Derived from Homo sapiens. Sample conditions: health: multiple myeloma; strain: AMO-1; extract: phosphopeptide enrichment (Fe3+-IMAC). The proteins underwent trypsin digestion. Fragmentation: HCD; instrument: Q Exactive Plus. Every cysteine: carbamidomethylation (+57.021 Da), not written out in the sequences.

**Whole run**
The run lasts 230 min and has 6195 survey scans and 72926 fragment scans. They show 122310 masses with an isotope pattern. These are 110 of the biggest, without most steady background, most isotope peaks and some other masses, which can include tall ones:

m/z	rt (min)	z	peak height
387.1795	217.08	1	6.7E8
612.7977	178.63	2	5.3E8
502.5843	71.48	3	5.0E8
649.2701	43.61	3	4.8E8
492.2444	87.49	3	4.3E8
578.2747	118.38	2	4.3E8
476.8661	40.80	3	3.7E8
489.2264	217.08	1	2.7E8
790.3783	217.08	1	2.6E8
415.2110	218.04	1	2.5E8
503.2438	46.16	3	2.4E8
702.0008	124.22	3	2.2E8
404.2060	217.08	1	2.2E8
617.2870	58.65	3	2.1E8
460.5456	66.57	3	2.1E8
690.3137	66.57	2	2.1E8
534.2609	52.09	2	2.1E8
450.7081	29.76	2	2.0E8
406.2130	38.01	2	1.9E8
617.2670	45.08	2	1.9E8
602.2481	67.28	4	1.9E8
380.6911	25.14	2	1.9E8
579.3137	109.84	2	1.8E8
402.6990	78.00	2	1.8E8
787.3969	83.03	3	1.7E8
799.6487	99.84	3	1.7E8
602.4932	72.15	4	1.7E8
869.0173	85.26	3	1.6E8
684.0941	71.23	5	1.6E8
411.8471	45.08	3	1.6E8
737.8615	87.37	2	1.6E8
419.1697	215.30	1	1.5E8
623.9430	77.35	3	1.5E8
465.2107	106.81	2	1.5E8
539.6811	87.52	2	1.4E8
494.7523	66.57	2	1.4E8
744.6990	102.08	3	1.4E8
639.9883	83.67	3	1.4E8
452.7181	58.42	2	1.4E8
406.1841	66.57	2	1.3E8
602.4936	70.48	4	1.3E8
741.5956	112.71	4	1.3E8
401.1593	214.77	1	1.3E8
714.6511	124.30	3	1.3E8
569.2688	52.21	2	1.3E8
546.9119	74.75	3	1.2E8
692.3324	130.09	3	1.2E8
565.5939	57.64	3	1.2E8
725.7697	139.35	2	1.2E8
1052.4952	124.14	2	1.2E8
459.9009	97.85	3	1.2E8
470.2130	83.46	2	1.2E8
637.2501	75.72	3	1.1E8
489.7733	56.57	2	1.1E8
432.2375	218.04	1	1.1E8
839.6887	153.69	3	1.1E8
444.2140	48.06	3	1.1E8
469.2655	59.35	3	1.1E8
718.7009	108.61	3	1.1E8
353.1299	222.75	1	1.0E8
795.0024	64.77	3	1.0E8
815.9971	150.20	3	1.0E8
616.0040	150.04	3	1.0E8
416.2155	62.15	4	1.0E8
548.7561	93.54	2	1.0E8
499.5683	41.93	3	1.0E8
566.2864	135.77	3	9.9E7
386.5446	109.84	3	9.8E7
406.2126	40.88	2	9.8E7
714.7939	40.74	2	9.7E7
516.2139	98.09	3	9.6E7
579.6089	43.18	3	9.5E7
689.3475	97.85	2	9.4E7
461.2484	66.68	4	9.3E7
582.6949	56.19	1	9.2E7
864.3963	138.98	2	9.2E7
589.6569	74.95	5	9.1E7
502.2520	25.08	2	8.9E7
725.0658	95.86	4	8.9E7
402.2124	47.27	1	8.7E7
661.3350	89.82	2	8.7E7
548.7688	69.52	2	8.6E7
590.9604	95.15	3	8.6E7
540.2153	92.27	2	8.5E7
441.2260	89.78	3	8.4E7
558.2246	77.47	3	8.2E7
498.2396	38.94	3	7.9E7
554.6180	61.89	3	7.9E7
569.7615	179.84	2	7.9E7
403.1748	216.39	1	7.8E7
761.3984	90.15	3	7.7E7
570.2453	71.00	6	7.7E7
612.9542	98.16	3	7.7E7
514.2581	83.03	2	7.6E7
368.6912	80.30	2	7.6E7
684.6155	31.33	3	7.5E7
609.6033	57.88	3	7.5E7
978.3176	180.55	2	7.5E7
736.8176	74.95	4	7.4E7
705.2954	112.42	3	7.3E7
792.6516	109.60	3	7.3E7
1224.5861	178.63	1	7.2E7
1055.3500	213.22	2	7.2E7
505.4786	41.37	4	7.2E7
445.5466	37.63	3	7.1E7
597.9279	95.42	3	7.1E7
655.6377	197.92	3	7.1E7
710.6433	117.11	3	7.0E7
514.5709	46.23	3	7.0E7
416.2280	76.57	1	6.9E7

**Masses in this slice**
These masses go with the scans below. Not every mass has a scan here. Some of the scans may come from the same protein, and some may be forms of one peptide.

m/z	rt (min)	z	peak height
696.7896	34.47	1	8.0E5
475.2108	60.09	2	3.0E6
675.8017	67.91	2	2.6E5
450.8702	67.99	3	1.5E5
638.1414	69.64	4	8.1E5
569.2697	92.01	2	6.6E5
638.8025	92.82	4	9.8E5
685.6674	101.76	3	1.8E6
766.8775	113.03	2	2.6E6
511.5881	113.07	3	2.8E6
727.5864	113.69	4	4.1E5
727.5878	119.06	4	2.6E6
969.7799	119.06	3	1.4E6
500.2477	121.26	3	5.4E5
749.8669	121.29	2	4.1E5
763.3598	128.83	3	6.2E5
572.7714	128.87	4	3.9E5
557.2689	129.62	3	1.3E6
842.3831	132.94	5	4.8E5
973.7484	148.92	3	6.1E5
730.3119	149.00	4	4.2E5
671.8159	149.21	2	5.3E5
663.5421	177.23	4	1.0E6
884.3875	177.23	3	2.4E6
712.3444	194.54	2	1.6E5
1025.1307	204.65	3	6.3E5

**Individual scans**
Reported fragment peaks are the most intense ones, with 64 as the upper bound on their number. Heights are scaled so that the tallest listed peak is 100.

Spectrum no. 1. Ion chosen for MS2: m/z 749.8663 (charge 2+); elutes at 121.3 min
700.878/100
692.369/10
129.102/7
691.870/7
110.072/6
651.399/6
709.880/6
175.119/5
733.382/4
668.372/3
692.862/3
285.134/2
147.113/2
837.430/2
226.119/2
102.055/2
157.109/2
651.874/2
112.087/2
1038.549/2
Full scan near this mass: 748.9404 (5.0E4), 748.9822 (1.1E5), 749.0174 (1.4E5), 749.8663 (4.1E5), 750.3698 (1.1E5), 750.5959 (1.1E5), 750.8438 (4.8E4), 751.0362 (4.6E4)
Fragment matches:
102.055,Imm-E
112.087,Imm-R-NH3
157.109,y1-H2O
175.119,y1
668.372,b6-H3PO4
700.878,parent-H3PO4 2+
733.382,y7
1038.549,b10-H3PO4
Best candidate: RLLS(ph)TDAEAVSTR (0.55); or RLLST(ph)DAEAVSTR (0.30)
Too few site-determining ions to place the modification firmly.

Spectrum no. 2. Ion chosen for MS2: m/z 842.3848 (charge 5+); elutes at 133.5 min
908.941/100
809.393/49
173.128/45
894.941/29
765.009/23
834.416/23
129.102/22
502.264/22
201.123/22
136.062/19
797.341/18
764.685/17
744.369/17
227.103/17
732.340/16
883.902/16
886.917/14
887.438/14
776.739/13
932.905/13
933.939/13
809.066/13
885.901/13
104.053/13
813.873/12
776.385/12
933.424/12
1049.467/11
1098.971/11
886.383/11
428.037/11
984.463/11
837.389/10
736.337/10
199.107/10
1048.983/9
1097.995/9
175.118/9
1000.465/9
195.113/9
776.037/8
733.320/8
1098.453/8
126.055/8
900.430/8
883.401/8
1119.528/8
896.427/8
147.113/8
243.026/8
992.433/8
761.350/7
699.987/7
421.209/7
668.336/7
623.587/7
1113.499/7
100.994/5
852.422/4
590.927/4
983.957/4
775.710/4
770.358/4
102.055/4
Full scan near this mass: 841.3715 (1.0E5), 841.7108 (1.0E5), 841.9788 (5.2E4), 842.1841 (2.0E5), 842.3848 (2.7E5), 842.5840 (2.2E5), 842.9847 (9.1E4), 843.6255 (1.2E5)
Fragment matches:
102.055,Imm-E
104.053,Imm-M
175.118,y1
421.209,internal-PPPE
502.264,y4
623.587,y16 3+
668.336,y6-H3PO4
744.369,b13 2+
797.341,y21 3+
809.393,b7
834.416,b15-H2O 2+
852.422,y8-H3PO4
885.901,y16-H3PO4 2+
900.430,b16-NH3 2+
908.941,b16 2+
1049.467,y19-H3PO4 2+
1097.995,y20-H3PO4 2+
1098.453,y19 2+
Best candidate: SPRPQQDPARPQEPTMPPPETPSEGRQPS(ph)PSPS(ph)PTER at M+2 (0.60); or SPRPQQDPARPQEPTMPPPETPSEGRQPS(ph)PS(ph)PSPTER at M+2 (0.10); or SPRPQQDPARPQEPTMPPPETPS(ph)EGRQPSPSPS(ph)PTER at M+2 (0.05); or SPRPQQDPARPQEPTMPPPETPSEGRQPSPS(ph)PS(ph)PTER at M+2 (0.05); or none of these (0.20)
Too few site-determining ions to place the modification firmly.

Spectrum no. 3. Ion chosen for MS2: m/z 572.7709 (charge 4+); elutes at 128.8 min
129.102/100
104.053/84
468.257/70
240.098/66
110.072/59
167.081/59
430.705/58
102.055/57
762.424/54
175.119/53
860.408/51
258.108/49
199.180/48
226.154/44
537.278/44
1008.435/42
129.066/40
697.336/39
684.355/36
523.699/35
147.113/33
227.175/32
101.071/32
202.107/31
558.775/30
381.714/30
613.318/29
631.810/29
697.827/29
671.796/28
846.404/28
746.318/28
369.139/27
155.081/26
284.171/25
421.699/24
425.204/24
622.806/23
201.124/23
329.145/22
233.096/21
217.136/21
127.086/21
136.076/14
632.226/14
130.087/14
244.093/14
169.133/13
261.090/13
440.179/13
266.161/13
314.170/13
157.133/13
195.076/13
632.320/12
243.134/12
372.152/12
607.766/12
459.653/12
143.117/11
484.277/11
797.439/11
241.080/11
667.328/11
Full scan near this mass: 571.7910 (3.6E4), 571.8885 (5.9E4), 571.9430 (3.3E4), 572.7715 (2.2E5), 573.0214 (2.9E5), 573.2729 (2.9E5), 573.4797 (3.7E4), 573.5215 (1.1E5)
Fragment matches:
101.071,Imm-Q
102.055,Imm-E
104.053,Imm-M
110.072,Imm-H
129.102,y1-H2O
130.087,y1-NH3
147.113,y1
199.180,a2
226.154,internal-PK
227.175,b2
233.096,internal-ME-CO
240.098,internal-EQ-H2O
243.134,internal-LE
244.093,internal-QD
258.108,internal-EQ
261.090,internal-ME
266.161,y2-H2O
284.171,y2
314.170,internal-EAL
329.145,internal-QEA
372.152,internal-QQD
381.714,y7-H3PO4 2+
421.699,y7-H2O 2+
430.705,y7 2+
468.257,y4
484.277,b4
537.278,y5-H3PO4
607.766,y10-NH3 2+
613.318,b5
631.810,y11-H3PO4 2+
667.328,b6-NH3
671.796,y11-H2O 2+
684.355,b6
697.336,y12-H3PO4 2+
746.318,y12 2+
762.424,y7-H3PO4
797.439,b7
860.408,y7
Best candidate: LLEQEALMEQQDPKS(ph)PSHK (0.98)

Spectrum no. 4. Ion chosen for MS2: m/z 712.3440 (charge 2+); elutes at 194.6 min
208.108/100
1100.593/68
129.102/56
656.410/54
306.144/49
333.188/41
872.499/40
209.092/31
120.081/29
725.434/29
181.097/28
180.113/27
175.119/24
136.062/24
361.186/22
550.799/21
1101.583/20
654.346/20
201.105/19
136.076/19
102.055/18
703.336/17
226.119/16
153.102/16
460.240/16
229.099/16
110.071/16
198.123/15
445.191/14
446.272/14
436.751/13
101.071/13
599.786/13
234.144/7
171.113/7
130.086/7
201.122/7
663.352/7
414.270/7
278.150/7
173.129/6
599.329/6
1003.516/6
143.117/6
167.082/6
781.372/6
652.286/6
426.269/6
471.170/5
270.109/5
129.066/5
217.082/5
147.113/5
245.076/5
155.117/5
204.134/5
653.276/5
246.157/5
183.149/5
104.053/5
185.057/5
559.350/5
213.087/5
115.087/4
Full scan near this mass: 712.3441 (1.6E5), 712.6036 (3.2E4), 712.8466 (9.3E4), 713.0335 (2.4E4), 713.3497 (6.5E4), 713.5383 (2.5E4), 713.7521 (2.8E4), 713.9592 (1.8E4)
Fragment matches:
101.071,a1
104.053,Imm-M
120.081,Imm-F
173.129,internal-IS-CO
175.119,y1
198.123,a2
201.105,internal-PM-CO
201.122,internal-IS
208.108,b2-H2O
209.092,b2-NH3
226.119,b2
229.099,internal-PM
246.157,y2
306.144,b3-NH3
333.188,y3
436.751,y8-H3PO4 2+
446.272,y4
550.799,y10-H3PO4 2+
559.350,y5
599.329,y11-H3PO4 2+
599.786,y10 2+
656.410,y6
663.352,parent-H3PO4 2+
703.336,parent-H2O 2+
725.434,y7-H3PO4
872.499,y8-H3PO4
1100.593,y10-H3PO4
Best candidate: QPPMFS(ph)PLISAR (0.99)

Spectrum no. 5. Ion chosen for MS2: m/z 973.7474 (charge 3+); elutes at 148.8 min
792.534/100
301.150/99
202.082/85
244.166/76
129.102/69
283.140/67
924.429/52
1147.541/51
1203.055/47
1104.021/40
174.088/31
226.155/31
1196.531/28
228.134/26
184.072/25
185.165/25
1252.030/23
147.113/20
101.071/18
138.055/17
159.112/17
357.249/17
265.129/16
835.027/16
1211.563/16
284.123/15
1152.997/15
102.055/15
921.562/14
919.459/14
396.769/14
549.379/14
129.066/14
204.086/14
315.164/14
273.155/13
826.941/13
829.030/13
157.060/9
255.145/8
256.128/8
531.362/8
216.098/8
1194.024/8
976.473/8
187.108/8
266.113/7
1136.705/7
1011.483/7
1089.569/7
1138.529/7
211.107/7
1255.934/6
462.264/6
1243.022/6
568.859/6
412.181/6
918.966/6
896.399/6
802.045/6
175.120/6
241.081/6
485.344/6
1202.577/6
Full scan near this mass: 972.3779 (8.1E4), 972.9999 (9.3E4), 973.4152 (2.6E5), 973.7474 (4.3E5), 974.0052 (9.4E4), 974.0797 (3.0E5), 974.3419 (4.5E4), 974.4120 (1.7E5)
Fragment matches:
101.071,Imm-Q
102.055,Imm-E
129.102,y1-H2O
147.113,y1
159.112,internal-SV-CO
174.088,a2
184.072,b2-H2O
187.108,internal-SV
202.082,b2
216.098,internal-QS
226.155,y2-H2O
228.134,internal-VQ
244.166,y2
273.155,a3
283.140,b3-H2O
284.123,b3-NH3
301.150,b3
315.164,internal-SVQ
357.249,y3
396.769,y7 2+
412.181,b4-NH3
485.344,y4
549.379,internal-PPIKL
568.859,y10 2+
792.534,y7
826.941,y14 2+
918.966,y16-H3PO4 2+
976.473,y17-H3PO4 2+
1136.705,y10
1152.997,y20-H3PO4 2+
1196.531,y21-H3PO4 2+
Best candidate: NSVQSGES(ph)DS(ph)DEEEESKEPPIKLPK at M+1 (0.85); or NSVQS(ph)GESDS(ph)DEEEESKEPPIKLPK at M+1 (0.10)
Too few site-determining ions to place the modification firmly.

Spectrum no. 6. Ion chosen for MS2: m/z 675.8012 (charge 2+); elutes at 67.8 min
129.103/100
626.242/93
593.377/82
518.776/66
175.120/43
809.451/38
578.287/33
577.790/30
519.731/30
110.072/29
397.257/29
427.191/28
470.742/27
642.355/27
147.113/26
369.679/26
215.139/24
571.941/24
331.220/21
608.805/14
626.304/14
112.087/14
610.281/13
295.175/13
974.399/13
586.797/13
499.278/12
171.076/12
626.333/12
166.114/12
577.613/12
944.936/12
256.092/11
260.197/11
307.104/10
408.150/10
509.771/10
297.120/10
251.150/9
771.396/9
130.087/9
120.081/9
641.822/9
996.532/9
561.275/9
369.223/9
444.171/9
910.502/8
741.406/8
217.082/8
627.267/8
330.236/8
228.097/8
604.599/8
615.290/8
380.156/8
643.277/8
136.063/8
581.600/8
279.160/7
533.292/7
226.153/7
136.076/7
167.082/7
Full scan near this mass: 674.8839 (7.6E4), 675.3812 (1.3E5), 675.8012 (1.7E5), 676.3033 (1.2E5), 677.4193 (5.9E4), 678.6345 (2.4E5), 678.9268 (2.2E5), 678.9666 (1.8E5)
Fragment matches:
110.072,Imm-H
129.103,y1-H2O
130.087,y1-NH3
147.113,y1
217.082,b2
260.197,y2
397.257,y3
444.171,b5-H3PO4
518.776,y10-H3PO4 2+
593.377,y5
809.451,y7
910.502,y8
Best candidate: ESS(ph)GTSEPVHLK (0.95)

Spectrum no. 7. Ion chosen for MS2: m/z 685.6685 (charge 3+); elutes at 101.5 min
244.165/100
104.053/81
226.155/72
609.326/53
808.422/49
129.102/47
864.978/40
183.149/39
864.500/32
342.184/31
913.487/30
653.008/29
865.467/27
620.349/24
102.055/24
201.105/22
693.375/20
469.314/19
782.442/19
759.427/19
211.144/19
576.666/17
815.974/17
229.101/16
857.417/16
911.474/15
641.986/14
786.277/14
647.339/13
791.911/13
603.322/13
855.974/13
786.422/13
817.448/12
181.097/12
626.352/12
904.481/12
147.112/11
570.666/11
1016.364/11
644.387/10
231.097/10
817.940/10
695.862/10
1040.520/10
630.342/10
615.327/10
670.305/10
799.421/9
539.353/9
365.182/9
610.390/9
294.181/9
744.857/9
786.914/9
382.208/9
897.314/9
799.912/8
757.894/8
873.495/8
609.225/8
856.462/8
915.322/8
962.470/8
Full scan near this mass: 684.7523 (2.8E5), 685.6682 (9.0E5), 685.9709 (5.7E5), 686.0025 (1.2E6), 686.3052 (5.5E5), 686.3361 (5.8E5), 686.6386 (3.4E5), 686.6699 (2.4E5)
Fragment matches:
102.055,Imm-E
104.053,Imm-M
129.102,y1-H2O
147.112,y1
201.105,a2
226.155,y2-H2O
229.101,b2
244.165,y2
342.184,b3
469.314,y4
641.986,y16 3+
653.008,parent-H3PO4 3+
693.375,y12-H3PO4 2+
744.857,b13-H3PO4 2+
757.894,y13-H3PO4 2+
808.422,y14-H3PO4 2+
913.487,y16-H3PO4 2+
962.470,y16 2+
Best candidate: MPLTEPLRGRS(ph)TS(ph)PKPK (0.60); or MPLTEPLRGRST(ph)S(ph)PKPK (0.30); or MPLTEPLRGRS(ph)T(ph)SPKPK (0.10)
Too few site-determining ions to place the modification firmly.

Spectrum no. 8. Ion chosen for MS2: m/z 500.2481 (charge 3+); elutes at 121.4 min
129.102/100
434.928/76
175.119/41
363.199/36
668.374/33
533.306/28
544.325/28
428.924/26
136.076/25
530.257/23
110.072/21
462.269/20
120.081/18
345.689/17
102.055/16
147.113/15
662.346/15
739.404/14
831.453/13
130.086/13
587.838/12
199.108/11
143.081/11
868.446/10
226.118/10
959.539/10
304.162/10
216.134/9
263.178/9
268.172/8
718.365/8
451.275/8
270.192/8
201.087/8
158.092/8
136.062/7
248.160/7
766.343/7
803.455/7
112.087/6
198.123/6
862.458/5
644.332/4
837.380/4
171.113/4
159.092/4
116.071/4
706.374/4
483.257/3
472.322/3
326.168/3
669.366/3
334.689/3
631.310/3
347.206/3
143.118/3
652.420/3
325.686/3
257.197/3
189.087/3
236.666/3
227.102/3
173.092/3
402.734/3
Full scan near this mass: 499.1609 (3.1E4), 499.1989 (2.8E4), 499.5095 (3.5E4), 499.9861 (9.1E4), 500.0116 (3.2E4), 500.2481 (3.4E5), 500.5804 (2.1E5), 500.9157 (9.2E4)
Fragment matches:
102.055,Imm-E
112.087,Imm-R-NH3
158.092,y1-NH3
175.119,y1
270.192,b2
326.168,b5 2+
334.689,b6-H3PO4 2+
363.199,y3
462.269,y4
533.306,y5
644.332,y6-H2O
662.346,y6
668.374,b6-H3PO4
739.404,b7-H3PO4
766.343,b6
837.380,b7
868.446,b8-H3PO4
Best candidate: RLLS(ph)TDAEAVSTR (0.65); or RLLST(ph)DAEAVSTR (0.35)
Too few site-determining ions to place the modification firmly.

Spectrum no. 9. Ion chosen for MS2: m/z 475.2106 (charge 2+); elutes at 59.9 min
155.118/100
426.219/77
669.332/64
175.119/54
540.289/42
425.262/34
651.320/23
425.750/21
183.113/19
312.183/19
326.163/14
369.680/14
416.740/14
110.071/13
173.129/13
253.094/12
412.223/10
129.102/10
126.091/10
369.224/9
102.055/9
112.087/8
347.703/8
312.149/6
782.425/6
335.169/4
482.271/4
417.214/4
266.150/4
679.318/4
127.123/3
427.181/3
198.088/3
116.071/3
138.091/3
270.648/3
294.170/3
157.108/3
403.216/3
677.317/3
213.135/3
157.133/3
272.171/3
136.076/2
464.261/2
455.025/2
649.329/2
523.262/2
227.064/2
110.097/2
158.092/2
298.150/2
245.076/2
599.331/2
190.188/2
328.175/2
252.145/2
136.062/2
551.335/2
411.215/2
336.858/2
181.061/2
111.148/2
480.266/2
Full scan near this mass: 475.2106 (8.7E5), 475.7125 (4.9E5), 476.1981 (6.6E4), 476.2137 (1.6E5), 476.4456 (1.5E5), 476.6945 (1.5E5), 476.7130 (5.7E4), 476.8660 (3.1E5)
Fragment matches:
102.055,Imm-E
110.071,Imm-H
112.087,Imm-R-NH3
157.108,y1-H2O
158.092,y1-NH3
175.119,y1
183.113,b2-H3PO4
227.064,internal-ED-H2O
245.076,internal-ED
253.094,a2
270.648,y4 2+
326.163,y5-H2O 2+
335.169,y5 2+
425.262,y3
426.219,parent-H3PO4 2+
427.181,b4-H3PO4
523.262,y4-NH3
540.289,y4
651.320,y5-H2O
669.332,y5
Best candidate: S(ph)IEDLHR (0.85); or S(ph)LEDIHR (0.10)
I/L variants: identical fragment masses.

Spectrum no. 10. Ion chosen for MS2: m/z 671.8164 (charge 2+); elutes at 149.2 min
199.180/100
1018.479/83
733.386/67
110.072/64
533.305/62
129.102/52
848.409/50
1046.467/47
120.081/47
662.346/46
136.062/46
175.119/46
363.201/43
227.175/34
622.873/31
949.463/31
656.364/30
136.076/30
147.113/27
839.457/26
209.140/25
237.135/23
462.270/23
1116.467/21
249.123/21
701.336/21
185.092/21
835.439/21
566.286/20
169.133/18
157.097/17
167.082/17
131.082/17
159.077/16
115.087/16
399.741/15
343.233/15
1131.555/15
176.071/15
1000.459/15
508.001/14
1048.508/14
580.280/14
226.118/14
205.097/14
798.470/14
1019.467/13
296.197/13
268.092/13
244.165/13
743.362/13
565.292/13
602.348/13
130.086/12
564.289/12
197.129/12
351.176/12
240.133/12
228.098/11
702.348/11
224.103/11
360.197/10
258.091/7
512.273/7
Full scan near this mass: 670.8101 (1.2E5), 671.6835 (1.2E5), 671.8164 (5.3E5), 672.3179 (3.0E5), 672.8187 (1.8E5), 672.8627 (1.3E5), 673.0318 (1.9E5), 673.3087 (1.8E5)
Fragment matches:
175.119,y1
199.180,a2
227.175,b2
296.197,b3-H3PO4
363.201,y3
462.270,y4
512.273,b5-H3PO4
533.305,y5
566.286,y11-H3PO4 2+
662.346,y6
733.386,y7
848.409,y8
949.463,y9
1018.479,y10-H3PO4
1116.467,y10
1131.555,y11-H3PO4
Best candidate: LLS(ph)TDAEAVSTR (0.99)

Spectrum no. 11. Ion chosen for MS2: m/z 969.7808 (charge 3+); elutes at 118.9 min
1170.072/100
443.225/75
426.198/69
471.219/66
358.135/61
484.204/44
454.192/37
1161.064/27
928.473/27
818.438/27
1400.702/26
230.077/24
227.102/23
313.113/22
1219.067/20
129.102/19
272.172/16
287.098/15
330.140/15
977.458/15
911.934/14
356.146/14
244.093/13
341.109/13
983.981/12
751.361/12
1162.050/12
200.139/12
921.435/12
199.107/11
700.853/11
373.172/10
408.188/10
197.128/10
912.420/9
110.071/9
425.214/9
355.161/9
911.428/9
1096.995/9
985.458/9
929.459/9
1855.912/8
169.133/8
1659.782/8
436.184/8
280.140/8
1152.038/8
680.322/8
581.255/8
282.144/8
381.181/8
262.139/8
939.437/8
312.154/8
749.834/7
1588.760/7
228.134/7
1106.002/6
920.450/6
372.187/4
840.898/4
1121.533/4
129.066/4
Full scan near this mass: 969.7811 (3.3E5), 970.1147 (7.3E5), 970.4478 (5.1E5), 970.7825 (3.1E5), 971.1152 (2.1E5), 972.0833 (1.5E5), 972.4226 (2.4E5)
Fragment matches:
129.066,b2
129.102,y1-H2O
169.133,internal-PV-CO
197.128,internal-PV
199.107,internal-TP
200.139,internal-NI-CO
227.102,internal-PE
228.134,internal-NI
230.077,internal-DN
244.093,b3
262.139,y2
287.098,internal-GDN
330.140,a4
341.109,b4-NH3
355.161,internal-EQP
356.146,internal-PEE
358.135,b4
372.187,internal-ENK
443.225,a5
454.192,b5-NH3
471.219,b5
484.204,internal-PEEQ
581.255,internal-PEEQP
680.322,internal-PEEQPV
700.853,y13-H3PO4 2+
749.834,y13 2+
818.438,y7
928.473,y18-H3PO4 2+
977.458,y18 2+
1096.995,y20-H2O 2+
1106.002,y20 2+
1121.533,y21-H3PO4 2+
1170.072,y22-H3PO4 2+
1219.067,y22 2+
1400.702,y13-H3PO4
1588.760,y15-H3PO4
1855.912,y18-H3PO4
Best candidate: AGDNIPEEQPVASTPTTVS(ph)DGENKKDK (0.50); or AGDNIPEEQPVASTPTT(ph)VSDGENKKDK (0.20); or AGDNIPEEQPVASTPT(ph)TVSDGENKKDK (0.15)
Too few site-determining ions to place the modification firmly.

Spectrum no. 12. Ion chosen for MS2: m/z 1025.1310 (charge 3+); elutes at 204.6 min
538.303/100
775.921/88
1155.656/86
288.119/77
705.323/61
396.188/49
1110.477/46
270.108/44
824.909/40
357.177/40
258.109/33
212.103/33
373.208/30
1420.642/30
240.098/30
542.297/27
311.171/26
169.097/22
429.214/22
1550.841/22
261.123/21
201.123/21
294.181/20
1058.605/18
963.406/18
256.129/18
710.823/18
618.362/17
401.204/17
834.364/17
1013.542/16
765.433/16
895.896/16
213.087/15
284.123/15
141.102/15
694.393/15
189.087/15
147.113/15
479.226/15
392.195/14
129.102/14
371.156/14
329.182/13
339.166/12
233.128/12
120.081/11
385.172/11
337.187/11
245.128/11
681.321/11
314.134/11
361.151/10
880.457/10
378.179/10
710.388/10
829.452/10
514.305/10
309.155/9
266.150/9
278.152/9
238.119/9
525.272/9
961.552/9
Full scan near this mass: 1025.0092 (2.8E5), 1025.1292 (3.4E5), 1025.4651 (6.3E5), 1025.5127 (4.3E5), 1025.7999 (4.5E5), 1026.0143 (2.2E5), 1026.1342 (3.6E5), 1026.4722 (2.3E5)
Fragment matches:
120.081,Imm-F
129.102,y1-H2O
147.113,y1
189.087,b2
238.119,internal-ASP-H2O
256.129,internal-ASP
258.109,b3-H3PO4
261.123,y2-NH3
266.150,internal-PAP
278.152,y2
284.123,internal-PDA
311.171,internal-PNV
314.134,internal-TPD
357.177,b4-H3PO4
371.156,internal-PDAS
385.172,internal-TPDA
392.195,y3
429.214,internal-PAPY
479.226,y4
542.297,internal-PAPYI
705.323,y6
710.823,y12 2+
834.364,y7
895.896,y16 2+
963.406,y8
1110.477,y9
1420.642,y12
Best candidate: STS(ph)VPAPYISVTPDASPNVFEEPESNMK (0.40); or STSVPAPYISVT(ph)PDASPNVFEEPESNMK (0.25); or STSVPAPYIS(ph)VTPDASPNVFEEPESNMK (0.20); or none of these (0.15)
Too few site-determining ions to place the modification firmly.

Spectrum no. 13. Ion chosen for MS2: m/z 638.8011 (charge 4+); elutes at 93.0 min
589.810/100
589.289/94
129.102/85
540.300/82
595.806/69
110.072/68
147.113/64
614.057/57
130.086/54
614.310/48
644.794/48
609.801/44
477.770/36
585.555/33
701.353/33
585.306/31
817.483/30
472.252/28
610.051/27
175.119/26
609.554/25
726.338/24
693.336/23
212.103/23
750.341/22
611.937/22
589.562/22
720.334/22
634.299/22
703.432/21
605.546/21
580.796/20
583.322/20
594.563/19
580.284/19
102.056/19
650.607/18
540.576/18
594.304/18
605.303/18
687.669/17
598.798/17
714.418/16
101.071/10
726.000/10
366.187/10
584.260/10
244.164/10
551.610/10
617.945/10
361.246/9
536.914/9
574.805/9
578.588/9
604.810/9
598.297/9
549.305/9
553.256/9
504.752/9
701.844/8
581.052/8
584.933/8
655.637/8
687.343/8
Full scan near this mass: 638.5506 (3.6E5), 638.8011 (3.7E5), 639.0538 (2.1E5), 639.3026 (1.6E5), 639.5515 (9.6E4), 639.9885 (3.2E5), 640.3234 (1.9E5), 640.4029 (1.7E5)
Fragment matches:
101.071,Imm-Q
110.072,Imm-H
129.102,y1-H2O
130.086,y1-NH3
147.113,y1
361.246,y3
472.252,b4
477.770,y8 2+
504.752,b9-H3PO4 2+
574.805,y10-NH3 2+
583.322,y10 2+
614.057,parent-H3PO4 4+
614.310,parent-H3PO4 4+ isotope
634.299,parent-NH3 4+
644.794,b11-H3PO4 2+
650.607,b16 3+
703.432,y6
750.341,b13-H3PO4 2+
817.483,y7
Best candidate: LRSDSHS(ph)RSLS(ph)PNHNTLQTLK at M+1 (0.30); or LRSDSHSRS(ph)LS(ph)PNHNTLQTLK at M+1 (0.25); or LRSDS(ph)HSRSLS(ph)PNHNTLQTLK at M+1 (0.25); or none of these (0.20)
Too few site-determining ions to place the modification firmly.

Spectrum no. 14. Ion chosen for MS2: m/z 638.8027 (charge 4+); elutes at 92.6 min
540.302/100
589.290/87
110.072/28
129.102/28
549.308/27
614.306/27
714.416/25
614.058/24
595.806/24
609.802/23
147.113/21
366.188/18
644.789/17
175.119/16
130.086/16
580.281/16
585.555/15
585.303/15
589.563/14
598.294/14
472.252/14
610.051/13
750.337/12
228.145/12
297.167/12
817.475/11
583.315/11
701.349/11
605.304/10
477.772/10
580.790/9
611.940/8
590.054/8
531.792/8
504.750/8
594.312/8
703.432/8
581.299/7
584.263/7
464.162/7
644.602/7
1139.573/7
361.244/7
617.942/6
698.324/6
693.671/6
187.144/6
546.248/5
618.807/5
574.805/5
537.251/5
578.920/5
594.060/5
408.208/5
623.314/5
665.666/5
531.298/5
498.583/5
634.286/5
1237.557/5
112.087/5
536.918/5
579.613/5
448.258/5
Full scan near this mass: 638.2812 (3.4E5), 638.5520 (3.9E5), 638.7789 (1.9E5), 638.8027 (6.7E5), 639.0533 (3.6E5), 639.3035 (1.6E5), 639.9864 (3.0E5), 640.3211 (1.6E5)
Fragment matches:
110.072,Imm-H
112.087,Imm-R-NH3
129.102,y1-H2O
130.086,y1-NH3
147.113,y1
361.244,y3
472.252,b4
477.772,y8 2+
504.750,b9-H3PO4 2+
574.805,y10-NH3 2+
583.315,y10 2+
614.058,parent-H3PO4 4+
614.306,parent-H3PO4 4+ isotope
634.286,parent-NH3 4+
644.789,b11-H3PO4 2+
703.432,y6
750.337,b13-H3PO4 2+
817.475,y7
Best candidate: LRSDSHSRS(ph)LS(ph)PNHNTLQTLK at M+1 (0.30); or LRSDSHS(ph)RSLS(ph)PNHNTLQTLK at M+1 (0.30); or LRSDS(ph)HSRSLS(ph)PNHNTLQTLK at M+1 (0.20); or none of these (0.20)
Too few site-determining ions to place the modification firmly.

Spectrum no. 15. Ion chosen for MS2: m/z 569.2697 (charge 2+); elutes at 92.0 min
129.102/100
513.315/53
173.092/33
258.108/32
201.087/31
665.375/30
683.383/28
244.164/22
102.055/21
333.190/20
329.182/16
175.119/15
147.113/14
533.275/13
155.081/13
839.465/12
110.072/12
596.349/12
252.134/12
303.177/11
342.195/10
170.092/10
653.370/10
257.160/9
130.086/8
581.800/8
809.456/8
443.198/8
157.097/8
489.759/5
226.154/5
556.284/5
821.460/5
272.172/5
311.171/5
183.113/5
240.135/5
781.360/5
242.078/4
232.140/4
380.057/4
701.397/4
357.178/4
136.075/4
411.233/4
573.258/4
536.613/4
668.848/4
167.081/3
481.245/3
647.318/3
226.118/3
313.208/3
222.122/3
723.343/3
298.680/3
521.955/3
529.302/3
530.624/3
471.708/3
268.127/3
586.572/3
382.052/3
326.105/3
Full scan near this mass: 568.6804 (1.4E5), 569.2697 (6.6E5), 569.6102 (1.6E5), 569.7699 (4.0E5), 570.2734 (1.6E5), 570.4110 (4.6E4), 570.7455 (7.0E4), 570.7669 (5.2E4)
Fragment matches:
102.055,Imm-E
173.092,a2
175.119,y1
201.087,b2
232.140,y2
257.160,y5 2+
258.108,b3
298.680,y6-H3PO4 2+
303.177,y3
329.182,a4
342.195,y7-H3PO4 2+
357.178,b4
513.315,y5
596.349,y6-H3PO4
683.383,y7-H3PO4
781.360,y7
839.465,y9-H3PO4
Best candidate: AEGVST(ph)PLAGR (0.98)

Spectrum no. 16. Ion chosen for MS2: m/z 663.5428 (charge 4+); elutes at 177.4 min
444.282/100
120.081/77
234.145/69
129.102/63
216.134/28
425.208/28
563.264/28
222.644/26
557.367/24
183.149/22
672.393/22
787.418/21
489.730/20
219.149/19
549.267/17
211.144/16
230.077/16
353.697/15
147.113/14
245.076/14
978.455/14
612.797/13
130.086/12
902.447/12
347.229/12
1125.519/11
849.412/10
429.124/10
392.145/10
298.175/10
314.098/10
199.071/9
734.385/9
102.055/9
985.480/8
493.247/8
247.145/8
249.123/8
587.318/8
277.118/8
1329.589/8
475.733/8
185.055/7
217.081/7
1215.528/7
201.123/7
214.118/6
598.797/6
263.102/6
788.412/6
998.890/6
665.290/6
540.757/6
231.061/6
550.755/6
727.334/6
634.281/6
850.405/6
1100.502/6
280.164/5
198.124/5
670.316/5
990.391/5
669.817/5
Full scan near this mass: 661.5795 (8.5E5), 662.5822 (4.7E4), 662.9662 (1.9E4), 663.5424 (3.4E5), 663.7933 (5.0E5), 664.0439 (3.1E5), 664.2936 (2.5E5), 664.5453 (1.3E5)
Fragment matches:
102.055,Imm-E
120.081,Imm-F
129.102,y1-H2O
130.086,y1-NH3
147.113,y1
183.149,internal-LP-CO
198.124,b2-H2O
201.123,internal-IS
211.144,internal-LP
214.118,internal-VN
216.134,b2
217.081,internal-DE-CO
219.149,internal-FV-CO
222.644,y4 2+
230.077,internal-ND
231.061,internal-DD
234.145,y2
245.076,internal-DE
247.145,internal-FV
249.123,internal-EF-CO
263.102,internal-FD
277.118,internal-EF
280.164,internal-PIS-H2O
298.175,internal-PIS
347.229,y3
392.145,internal-EFD
425.208,b8 2+
444.282,y4
489.730,b9 2+
493.247,y9-H3PO4 2+
550.755,y10-H3PO4 2+
557.367,y5
563.264,b10 2+
587.318,b6
612.797,b11 2+
665.290,y12-H3PO4 2+
669.817,b12 2+
670.316,b12 2+ isotope
672.393,y6
727.334,b13 2+
734.385,b7
787.418,y7
849.412,b8
902.447,y8
978.455,b9
985.480,y9-H3PO4
1100.502,y10-H3PO4
1125.519,b10
1215.528,y11-H3PO4
1329.589,y12-H3PO4
Best candidate: SKKGGEFDEFVNDDT(ph)DDDLPISK (0.99)

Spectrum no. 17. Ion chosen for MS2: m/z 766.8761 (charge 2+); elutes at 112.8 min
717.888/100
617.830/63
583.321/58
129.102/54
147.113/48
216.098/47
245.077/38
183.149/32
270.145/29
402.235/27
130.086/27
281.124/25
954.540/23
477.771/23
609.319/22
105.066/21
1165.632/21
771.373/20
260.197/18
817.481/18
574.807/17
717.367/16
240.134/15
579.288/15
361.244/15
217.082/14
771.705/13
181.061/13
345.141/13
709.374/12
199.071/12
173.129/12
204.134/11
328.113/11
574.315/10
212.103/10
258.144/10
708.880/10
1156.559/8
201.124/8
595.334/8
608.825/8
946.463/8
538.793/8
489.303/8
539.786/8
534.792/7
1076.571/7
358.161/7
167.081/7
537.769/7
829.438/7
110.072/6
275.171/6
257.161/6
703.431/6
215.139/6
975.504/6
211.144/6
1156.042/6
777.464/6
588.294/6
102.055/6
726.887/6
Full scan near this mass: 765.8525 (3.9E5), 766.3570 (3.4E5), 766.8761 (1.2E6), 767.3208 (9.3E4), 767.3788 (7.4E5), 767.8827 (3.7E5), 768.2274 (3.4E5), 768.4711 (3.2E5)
Fragment matches:
110.072,Imm-H
129.102,y1-H2O
130.086,y1-NH3
147.113,y1
173.129,a2
201.124,b2
212.103,internal-PN
215.139,internal-TL
216.098,internal-NT
260.197,y2
270.145,b3-H3PO4
361.244,y3
477.771,y8 2+
489.303,y4
534.792,y9 2+
537.769,b10-H3PO4 2+
574.315,y10-H2O 2+
574.807,y10-NH3 2+
583.321,y10 2+
588.294,b11-H3PO4 2+
617.830,y11-H3PO4 2+
703.431,y6
717.888,parent-H3PO4 2+
817.481,y7
954.540,y8
1165.632,y10
Best candidate: SLS(ph)PNHNTLQTLK (0.99)

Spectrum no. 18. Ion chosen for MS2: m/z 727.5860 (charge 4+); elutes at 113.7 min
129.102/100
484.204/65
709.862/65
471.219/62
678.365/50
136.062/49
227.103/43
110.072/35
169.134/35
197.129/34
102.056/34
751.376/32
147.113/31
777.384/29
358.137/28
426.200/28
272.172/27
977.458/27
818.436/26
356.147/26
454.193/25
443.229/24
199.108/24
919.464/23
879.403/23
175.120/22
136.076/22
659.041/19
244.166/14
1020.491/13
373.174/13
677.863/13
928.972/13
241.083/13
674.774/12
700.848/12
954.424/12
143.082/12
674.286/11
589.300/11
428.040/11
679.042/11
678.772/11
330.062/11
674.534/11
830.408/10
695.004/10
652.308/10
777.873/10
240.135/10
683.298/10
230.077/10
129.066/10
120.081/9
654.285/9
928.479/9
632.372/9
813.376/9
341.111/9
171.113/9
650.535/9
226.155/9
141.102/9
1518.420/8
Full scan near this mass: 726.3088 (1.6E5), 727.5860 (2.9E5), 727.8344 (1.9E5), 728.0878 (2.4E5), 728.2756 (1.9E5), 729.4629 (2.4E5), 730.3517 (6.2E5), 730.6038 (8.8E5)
Fragment matches:
102.056,Imm-E
129.066,b2
129.102,y1-H2O
147.113,y1
341.111,b4-NH3
356.147,internal-PEE
358.137,b4
443.229,a5
454.193,b5-NH3
471.219,b5
484.204,internal-PEEQ
632.372,y5
700.848,y13-H2O 2+
709.862,y13 2+
751.376,y14-H3PO4 2+
818.436,y7
830.408,y16-H3PO4 2+
879.403,y16 2+
928.479,y18-H3PO4 2+
954.424,b9
977.458,y18 2+
1020.491,y9
Best candidate: AGDNIPEEQPVAST(ph)PTTVSDGENKKDK (0.85); or none of these (0.15)

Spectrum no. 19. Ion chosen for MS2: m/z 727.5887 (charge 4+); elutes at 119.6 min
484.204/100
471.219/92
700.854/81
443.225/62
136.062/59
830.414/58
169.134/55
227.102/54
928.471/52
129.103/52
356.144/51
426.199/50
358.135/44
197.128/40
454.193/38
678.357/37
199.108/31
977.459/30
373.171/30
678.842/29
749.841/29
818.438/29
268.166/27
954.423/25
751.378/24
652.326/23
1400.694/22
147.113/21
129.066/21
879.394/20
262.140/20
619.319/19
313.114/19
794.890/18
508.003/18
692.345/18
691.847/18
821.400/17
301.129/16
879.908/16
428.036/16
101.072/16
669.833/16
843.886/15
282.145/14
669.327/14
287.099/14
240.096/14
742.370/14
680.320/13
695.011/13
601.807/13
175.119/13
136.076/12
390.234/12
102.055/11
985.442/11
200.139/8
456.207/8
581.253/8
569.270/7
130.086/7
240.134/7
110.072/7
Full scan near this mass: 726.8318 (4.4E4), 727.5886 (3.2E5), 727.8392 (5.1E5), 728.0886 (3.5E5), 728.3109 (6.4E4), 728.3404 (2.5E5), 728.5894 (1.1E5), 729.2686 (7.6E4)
The same precursor as scan 18, but 6 min later. A modification may sit on another residue here, which would move the fragments between the two sites. Shared peaks include scan 18's b2, b4, b5, b9, y1, y7, y16 2+ and y18 2+.
Fragment matches:
101.072,a2
102.055,Imm-E
129.066,b2
129.103,y1-H2O
130.086,y1-NH3
147.113,y1
169.134,internal-PV-CO
197.128,internal-PV
199.108,internal-TP
227.102,internal-PE
262.140,y2
268.166,internal-PVA
287.099,internal-GDN
356.144,internal-PEE
358.135,b4
390.234,y3
443.225,a5
454.193,b5-NH3
471.219,b5
484.204,internal-PEEQ
581.253,internal-PEEQP
601.807,y11-H3PO4 2+
652.326,y12-H3PO4 2+
680.320,internal-PEEQPV
700.854,y13-H3PO4 2+
749.841,y13 2+
751.378,y14-H3PO4 2+
794.890,y15-H3PO4 2+
818.438,y7
830.414,y16-H3PO4 2+
843.886,y15 2+
879.394,y16 2+
928.471,y18-H3PO4 2+
954.423,b9
977.459,y18 2+
1400.694,y13-H3PO4
Best candidate: AGDNIPEEQPVASTPTT(ph)VSDGENKKDK (0.65); or AGDNIPEEQPVASTPTTVS(ph)DGENKKDK (0.25); or AGDNIPEEQPVASTPT(ph)TVSDGENKKDK (0.10)
Too few site-determining ions to place the modification firmly.

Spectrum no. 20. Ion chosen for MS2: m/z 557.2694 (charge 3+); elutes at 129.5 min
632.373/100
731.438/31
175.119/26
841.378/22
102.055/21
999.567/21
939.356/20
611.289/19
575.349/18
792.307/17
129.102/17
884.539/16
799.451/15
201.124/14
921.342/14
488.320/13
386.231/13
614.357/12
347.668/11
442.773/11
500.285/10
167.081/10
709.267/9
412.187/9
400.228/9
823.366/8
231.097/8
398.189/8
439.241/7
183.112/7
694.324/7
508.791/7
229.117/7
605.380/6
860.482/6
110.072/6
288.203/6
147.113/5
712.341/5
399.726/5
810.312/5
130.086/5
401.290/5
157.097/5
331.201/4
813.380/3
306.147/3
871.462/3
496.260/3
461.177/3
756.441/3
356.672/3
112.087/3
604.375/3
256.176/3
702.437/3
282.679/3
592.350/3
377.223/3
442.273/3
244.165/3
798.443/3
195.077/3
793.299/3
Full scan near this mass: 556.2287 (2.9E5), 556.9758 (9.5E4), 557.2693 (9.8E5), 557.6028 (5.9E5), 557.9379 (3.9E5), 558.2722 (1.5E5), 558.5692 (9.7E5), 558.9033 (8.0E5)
Fragment matches:
102.055,Imm-E
112.087,Imm-R-NH3
129.102,internal-VG-CO
157.097,internal-VG
175.119,y1
183.112,internal-SL-H2O
201.124,internal-SL
229.117,internal-EV
231.097,internal-TE
256.176,b2
288.203,y2
306.147,b6-H3PO4 2+
356.672,b7-H3PO4 2+
401.290,y3
439.241,b4-H3PO4
461.177,b8-H2O 2+
488.320,y4
496.260,b5-H3PO4
575.349,y5
611.289,b6-H3PO4
614.357,y6-H2O
632.373,y6
709.267,b6
712.341,b7-H3PO4
731.438,y7
792.307,b7-H2O
810.312,b7
841.378,b8-H3PO4
860.482,y8
921.342,b8-H2O
939.356,b8
Best candidate: RVNS(ph)GDTEVGSSLLR (0.99)

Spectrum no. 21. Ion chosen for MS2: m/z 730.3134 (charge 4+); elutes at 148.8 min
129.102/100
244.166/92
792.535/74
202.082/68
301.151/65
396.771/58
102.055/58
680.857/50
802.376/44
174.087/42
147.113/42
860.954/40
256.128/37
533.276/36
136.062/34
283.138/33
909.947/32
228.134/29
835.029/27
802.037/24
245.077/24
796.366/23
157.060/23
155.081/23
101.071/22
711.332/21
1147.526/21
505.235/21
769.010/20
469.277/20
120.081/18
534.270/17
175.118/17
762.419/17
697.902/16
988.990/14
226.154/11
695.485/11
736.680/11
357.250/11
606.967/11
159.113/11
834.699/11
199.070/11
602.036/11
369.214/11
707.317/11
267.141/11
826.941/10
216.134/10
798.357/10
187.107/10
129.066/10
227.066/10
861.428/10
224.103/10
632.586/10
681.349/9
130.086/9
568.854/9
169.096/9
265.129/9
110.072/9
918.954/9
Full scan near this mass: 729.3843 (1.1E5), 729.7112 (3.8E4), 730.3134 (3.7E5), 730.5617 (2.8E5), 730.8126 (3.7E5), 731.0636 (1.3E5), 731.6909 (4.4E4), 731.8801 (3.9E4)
Fragment matches:
101.071,Imm-Q
102.055,Imm-E
129.102,y1-H2O
130.086,y1-NH3
147.113,y1
174.087,a2
202.082,b2
226.154,y2-H2O
244.166,y2
283.138,b3-H2O
301.151,b3
357.250,y3
396.771,y7 2+
568.854,y10 2+
695.485,y6
697.902,y12 2+
762.419,y13 2+
792.535,y7
826.941,y14 2+
Best candidate: NSVQSGES(ph)DS(ph)DEEEESKEPPIKLPK (0.35); or NSVQS(ph)GESDS(ph)DEEEESKEPPIKLPK (0.30); or NSVQS(ph)GES(ph)DSDEEEESKEPPIKLPK (0.30)
Too few site-determining ions to place the modification firmly.

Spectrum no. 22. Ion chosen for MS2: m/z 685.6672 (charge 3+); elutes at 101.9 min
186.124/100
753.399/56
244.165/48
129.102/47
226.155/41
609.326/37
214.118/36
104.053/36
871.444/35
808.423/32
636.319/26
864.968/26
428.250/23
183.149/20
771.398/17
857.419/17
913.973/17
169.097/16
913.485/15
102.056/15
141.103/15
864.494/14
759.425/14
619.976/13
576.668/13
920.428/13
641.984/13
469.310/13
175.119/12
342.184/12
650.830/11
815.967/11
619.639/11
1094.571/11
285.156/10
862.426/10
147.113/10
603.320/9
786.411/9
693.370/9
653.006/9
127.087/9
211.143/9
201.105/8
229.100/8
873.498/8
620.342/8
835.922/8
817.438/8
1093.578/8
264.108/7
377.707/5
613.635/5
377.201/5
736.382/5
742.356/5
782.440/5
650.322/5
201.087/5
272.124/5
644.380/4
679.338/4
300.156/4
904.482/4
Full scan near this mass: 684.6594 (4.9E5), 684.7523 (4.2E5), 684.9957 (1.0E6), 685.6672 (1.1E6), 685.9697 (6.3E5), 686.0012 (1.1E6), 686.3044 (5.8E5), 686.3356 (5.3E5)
Fragment matches:
102.056,Imm-E
104.053,Imm-M
129.102,y1-H2O
147.113,y1
201.105,a2
226.155,y2-H2O
229.100,b2
244.165,y2
342.184,b3
469.310,y4
636.319,y5
641.984,y16 3+
653.006,parent-H3PO4 3+
693.370,y12-H3PO4 2+
742.356,y12 2+
808.423,y14-H3PO4 2+
857.419,y14 2+
864.968,y15-H3PO4 2+
913.485,y16-H3PO4 2+
Best candidate: MPLTEPLRGRS(ph)TS(ph)PKPK (0.55); or MPLTEPLRGRST(ph)S(ph)PKPK (0.35); or MPLTEPLRGRS(ph)T(ph)SPKPK (0.05)
Too few site-determining ions to place the modification firmly.

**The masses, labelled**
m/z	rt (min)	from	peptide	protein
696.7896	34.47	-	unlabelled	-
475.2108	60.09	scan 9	S(ph)IEDLHR	FMNL2 (or a close relative)
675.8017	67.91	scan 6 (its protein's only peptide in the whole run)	ESS(ph)GTSEPVHLK	RASA2 (rests on one peptide)
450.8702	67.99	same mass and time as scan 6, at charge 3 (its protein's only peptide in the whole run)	ESS(ph)GTSEPVHLK	RASA2 (rests on one peptide)
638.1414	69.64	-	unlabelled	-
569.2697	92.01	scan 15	AEGVST(ph)PLAGR	PML
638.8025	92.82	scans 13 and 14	LRSDSHSRS(ph)LS(ph)PNHNTLQTLK at M+1 (site uncertain)	MYCBP2
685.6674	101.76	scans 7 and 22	MPLTEPLRGRS(ph)TS(ph)PKPK (site uncertain)	MYCBP2
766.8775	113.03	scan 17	SLS(ph)PNHNTLQTLK	MYCBP2
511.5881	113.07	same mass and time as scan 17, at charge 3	SLS(ph)PNHNTLQTLK	MYCBP2
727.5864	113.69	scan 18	AGDNIPEEQPVAST(ph)PTTVSDGENKKDK	TMX2
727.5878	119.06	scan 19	AGDNIPEEQPVASTPTT(ph)VSDGENKKDK (site uncertain)	TMX2
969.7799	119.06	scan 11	AGDNIPEEQPVASTPTTVS(ph)DGENKKDK (site uncertain)	TMX2
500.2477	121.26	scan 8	RLLS(ph)TDAEAVSTR (site uncertain)	TAF7
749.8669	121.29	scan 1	RLLS(ph)TDAEAVSTR (site uncertain)	TAF7
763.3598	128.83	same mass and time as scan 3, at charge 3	LLEQEALMEQQDPKS(ph)PSHK	FMNL2
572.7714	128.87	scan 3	LLEQEALMEQQDPKS(ph)PSHK	FMNL2
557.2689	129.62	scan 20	RVNS(ph)GDTEVGSSLLR	MYCBP2
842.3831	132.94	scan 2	SPRPQQDPARPQEPTMPPPETPSEGRQPS(ph)PSPS(ph)PTER at M+2 (site uncertain)	PML
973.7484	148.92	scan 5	NSVQSGES(ph)DS(ph)DEEEESKEPPIKLPK at M+1 (site uncertain)	MYCBP2
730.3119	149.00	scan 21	NSVQSGES(ph)DS(ph)DEEEESKEPPIKLPK (site uncertain)	MYCBP2
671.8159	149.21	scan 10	LLS(ph)TDAEAVSTR	TAF7
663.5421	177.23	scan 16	SKKGGEFDEFVNDDT(ph)DDDLPISK	CTR9
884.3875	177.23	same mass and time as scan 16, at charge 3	SKKGGEFDEFVNDDT(ph)DDDLPISK	CTR9
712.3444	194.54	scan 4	QPPMFS(ph)PLISAR	ITSN2
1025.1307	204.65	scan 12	STS(ph)VPAPYISVTPDASPNVFEEPESNMK (site uncertain)	MYCBP2

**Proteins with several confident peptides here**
- Scans 1, 8 and 10: 2 peptides of Transcription initiation factor TFIID subunit 7 (TAF7, Q15545). These scans cover residues 168-180 of its 349 residues.
- Scans 2 and 15: 2 peptides of Protein PML (PML, P29590). These scans cover residues 8-44 and 862-872 of its 882 residues.
- Scans 3 and 9: 2 peptides of Formin-like protein 2 (FMNL2, Q96PY5). These scans cover residues 171-177 and 1002-1020 of its 1086 residues. 1 of the peptides could also come from a close relative.
- Scans 5, 7, 12, 14, 17, 20, 21 and 22: 6 peptides of E3 ubiquitin-protein ligase MYCBP2 (MYCBP2, O75592). These scans cover residues 174-198, 2779-2799, 2886-2902, 3424-3451 and 3502-3516 of its 4678 residues. Scan 13 may belong here too.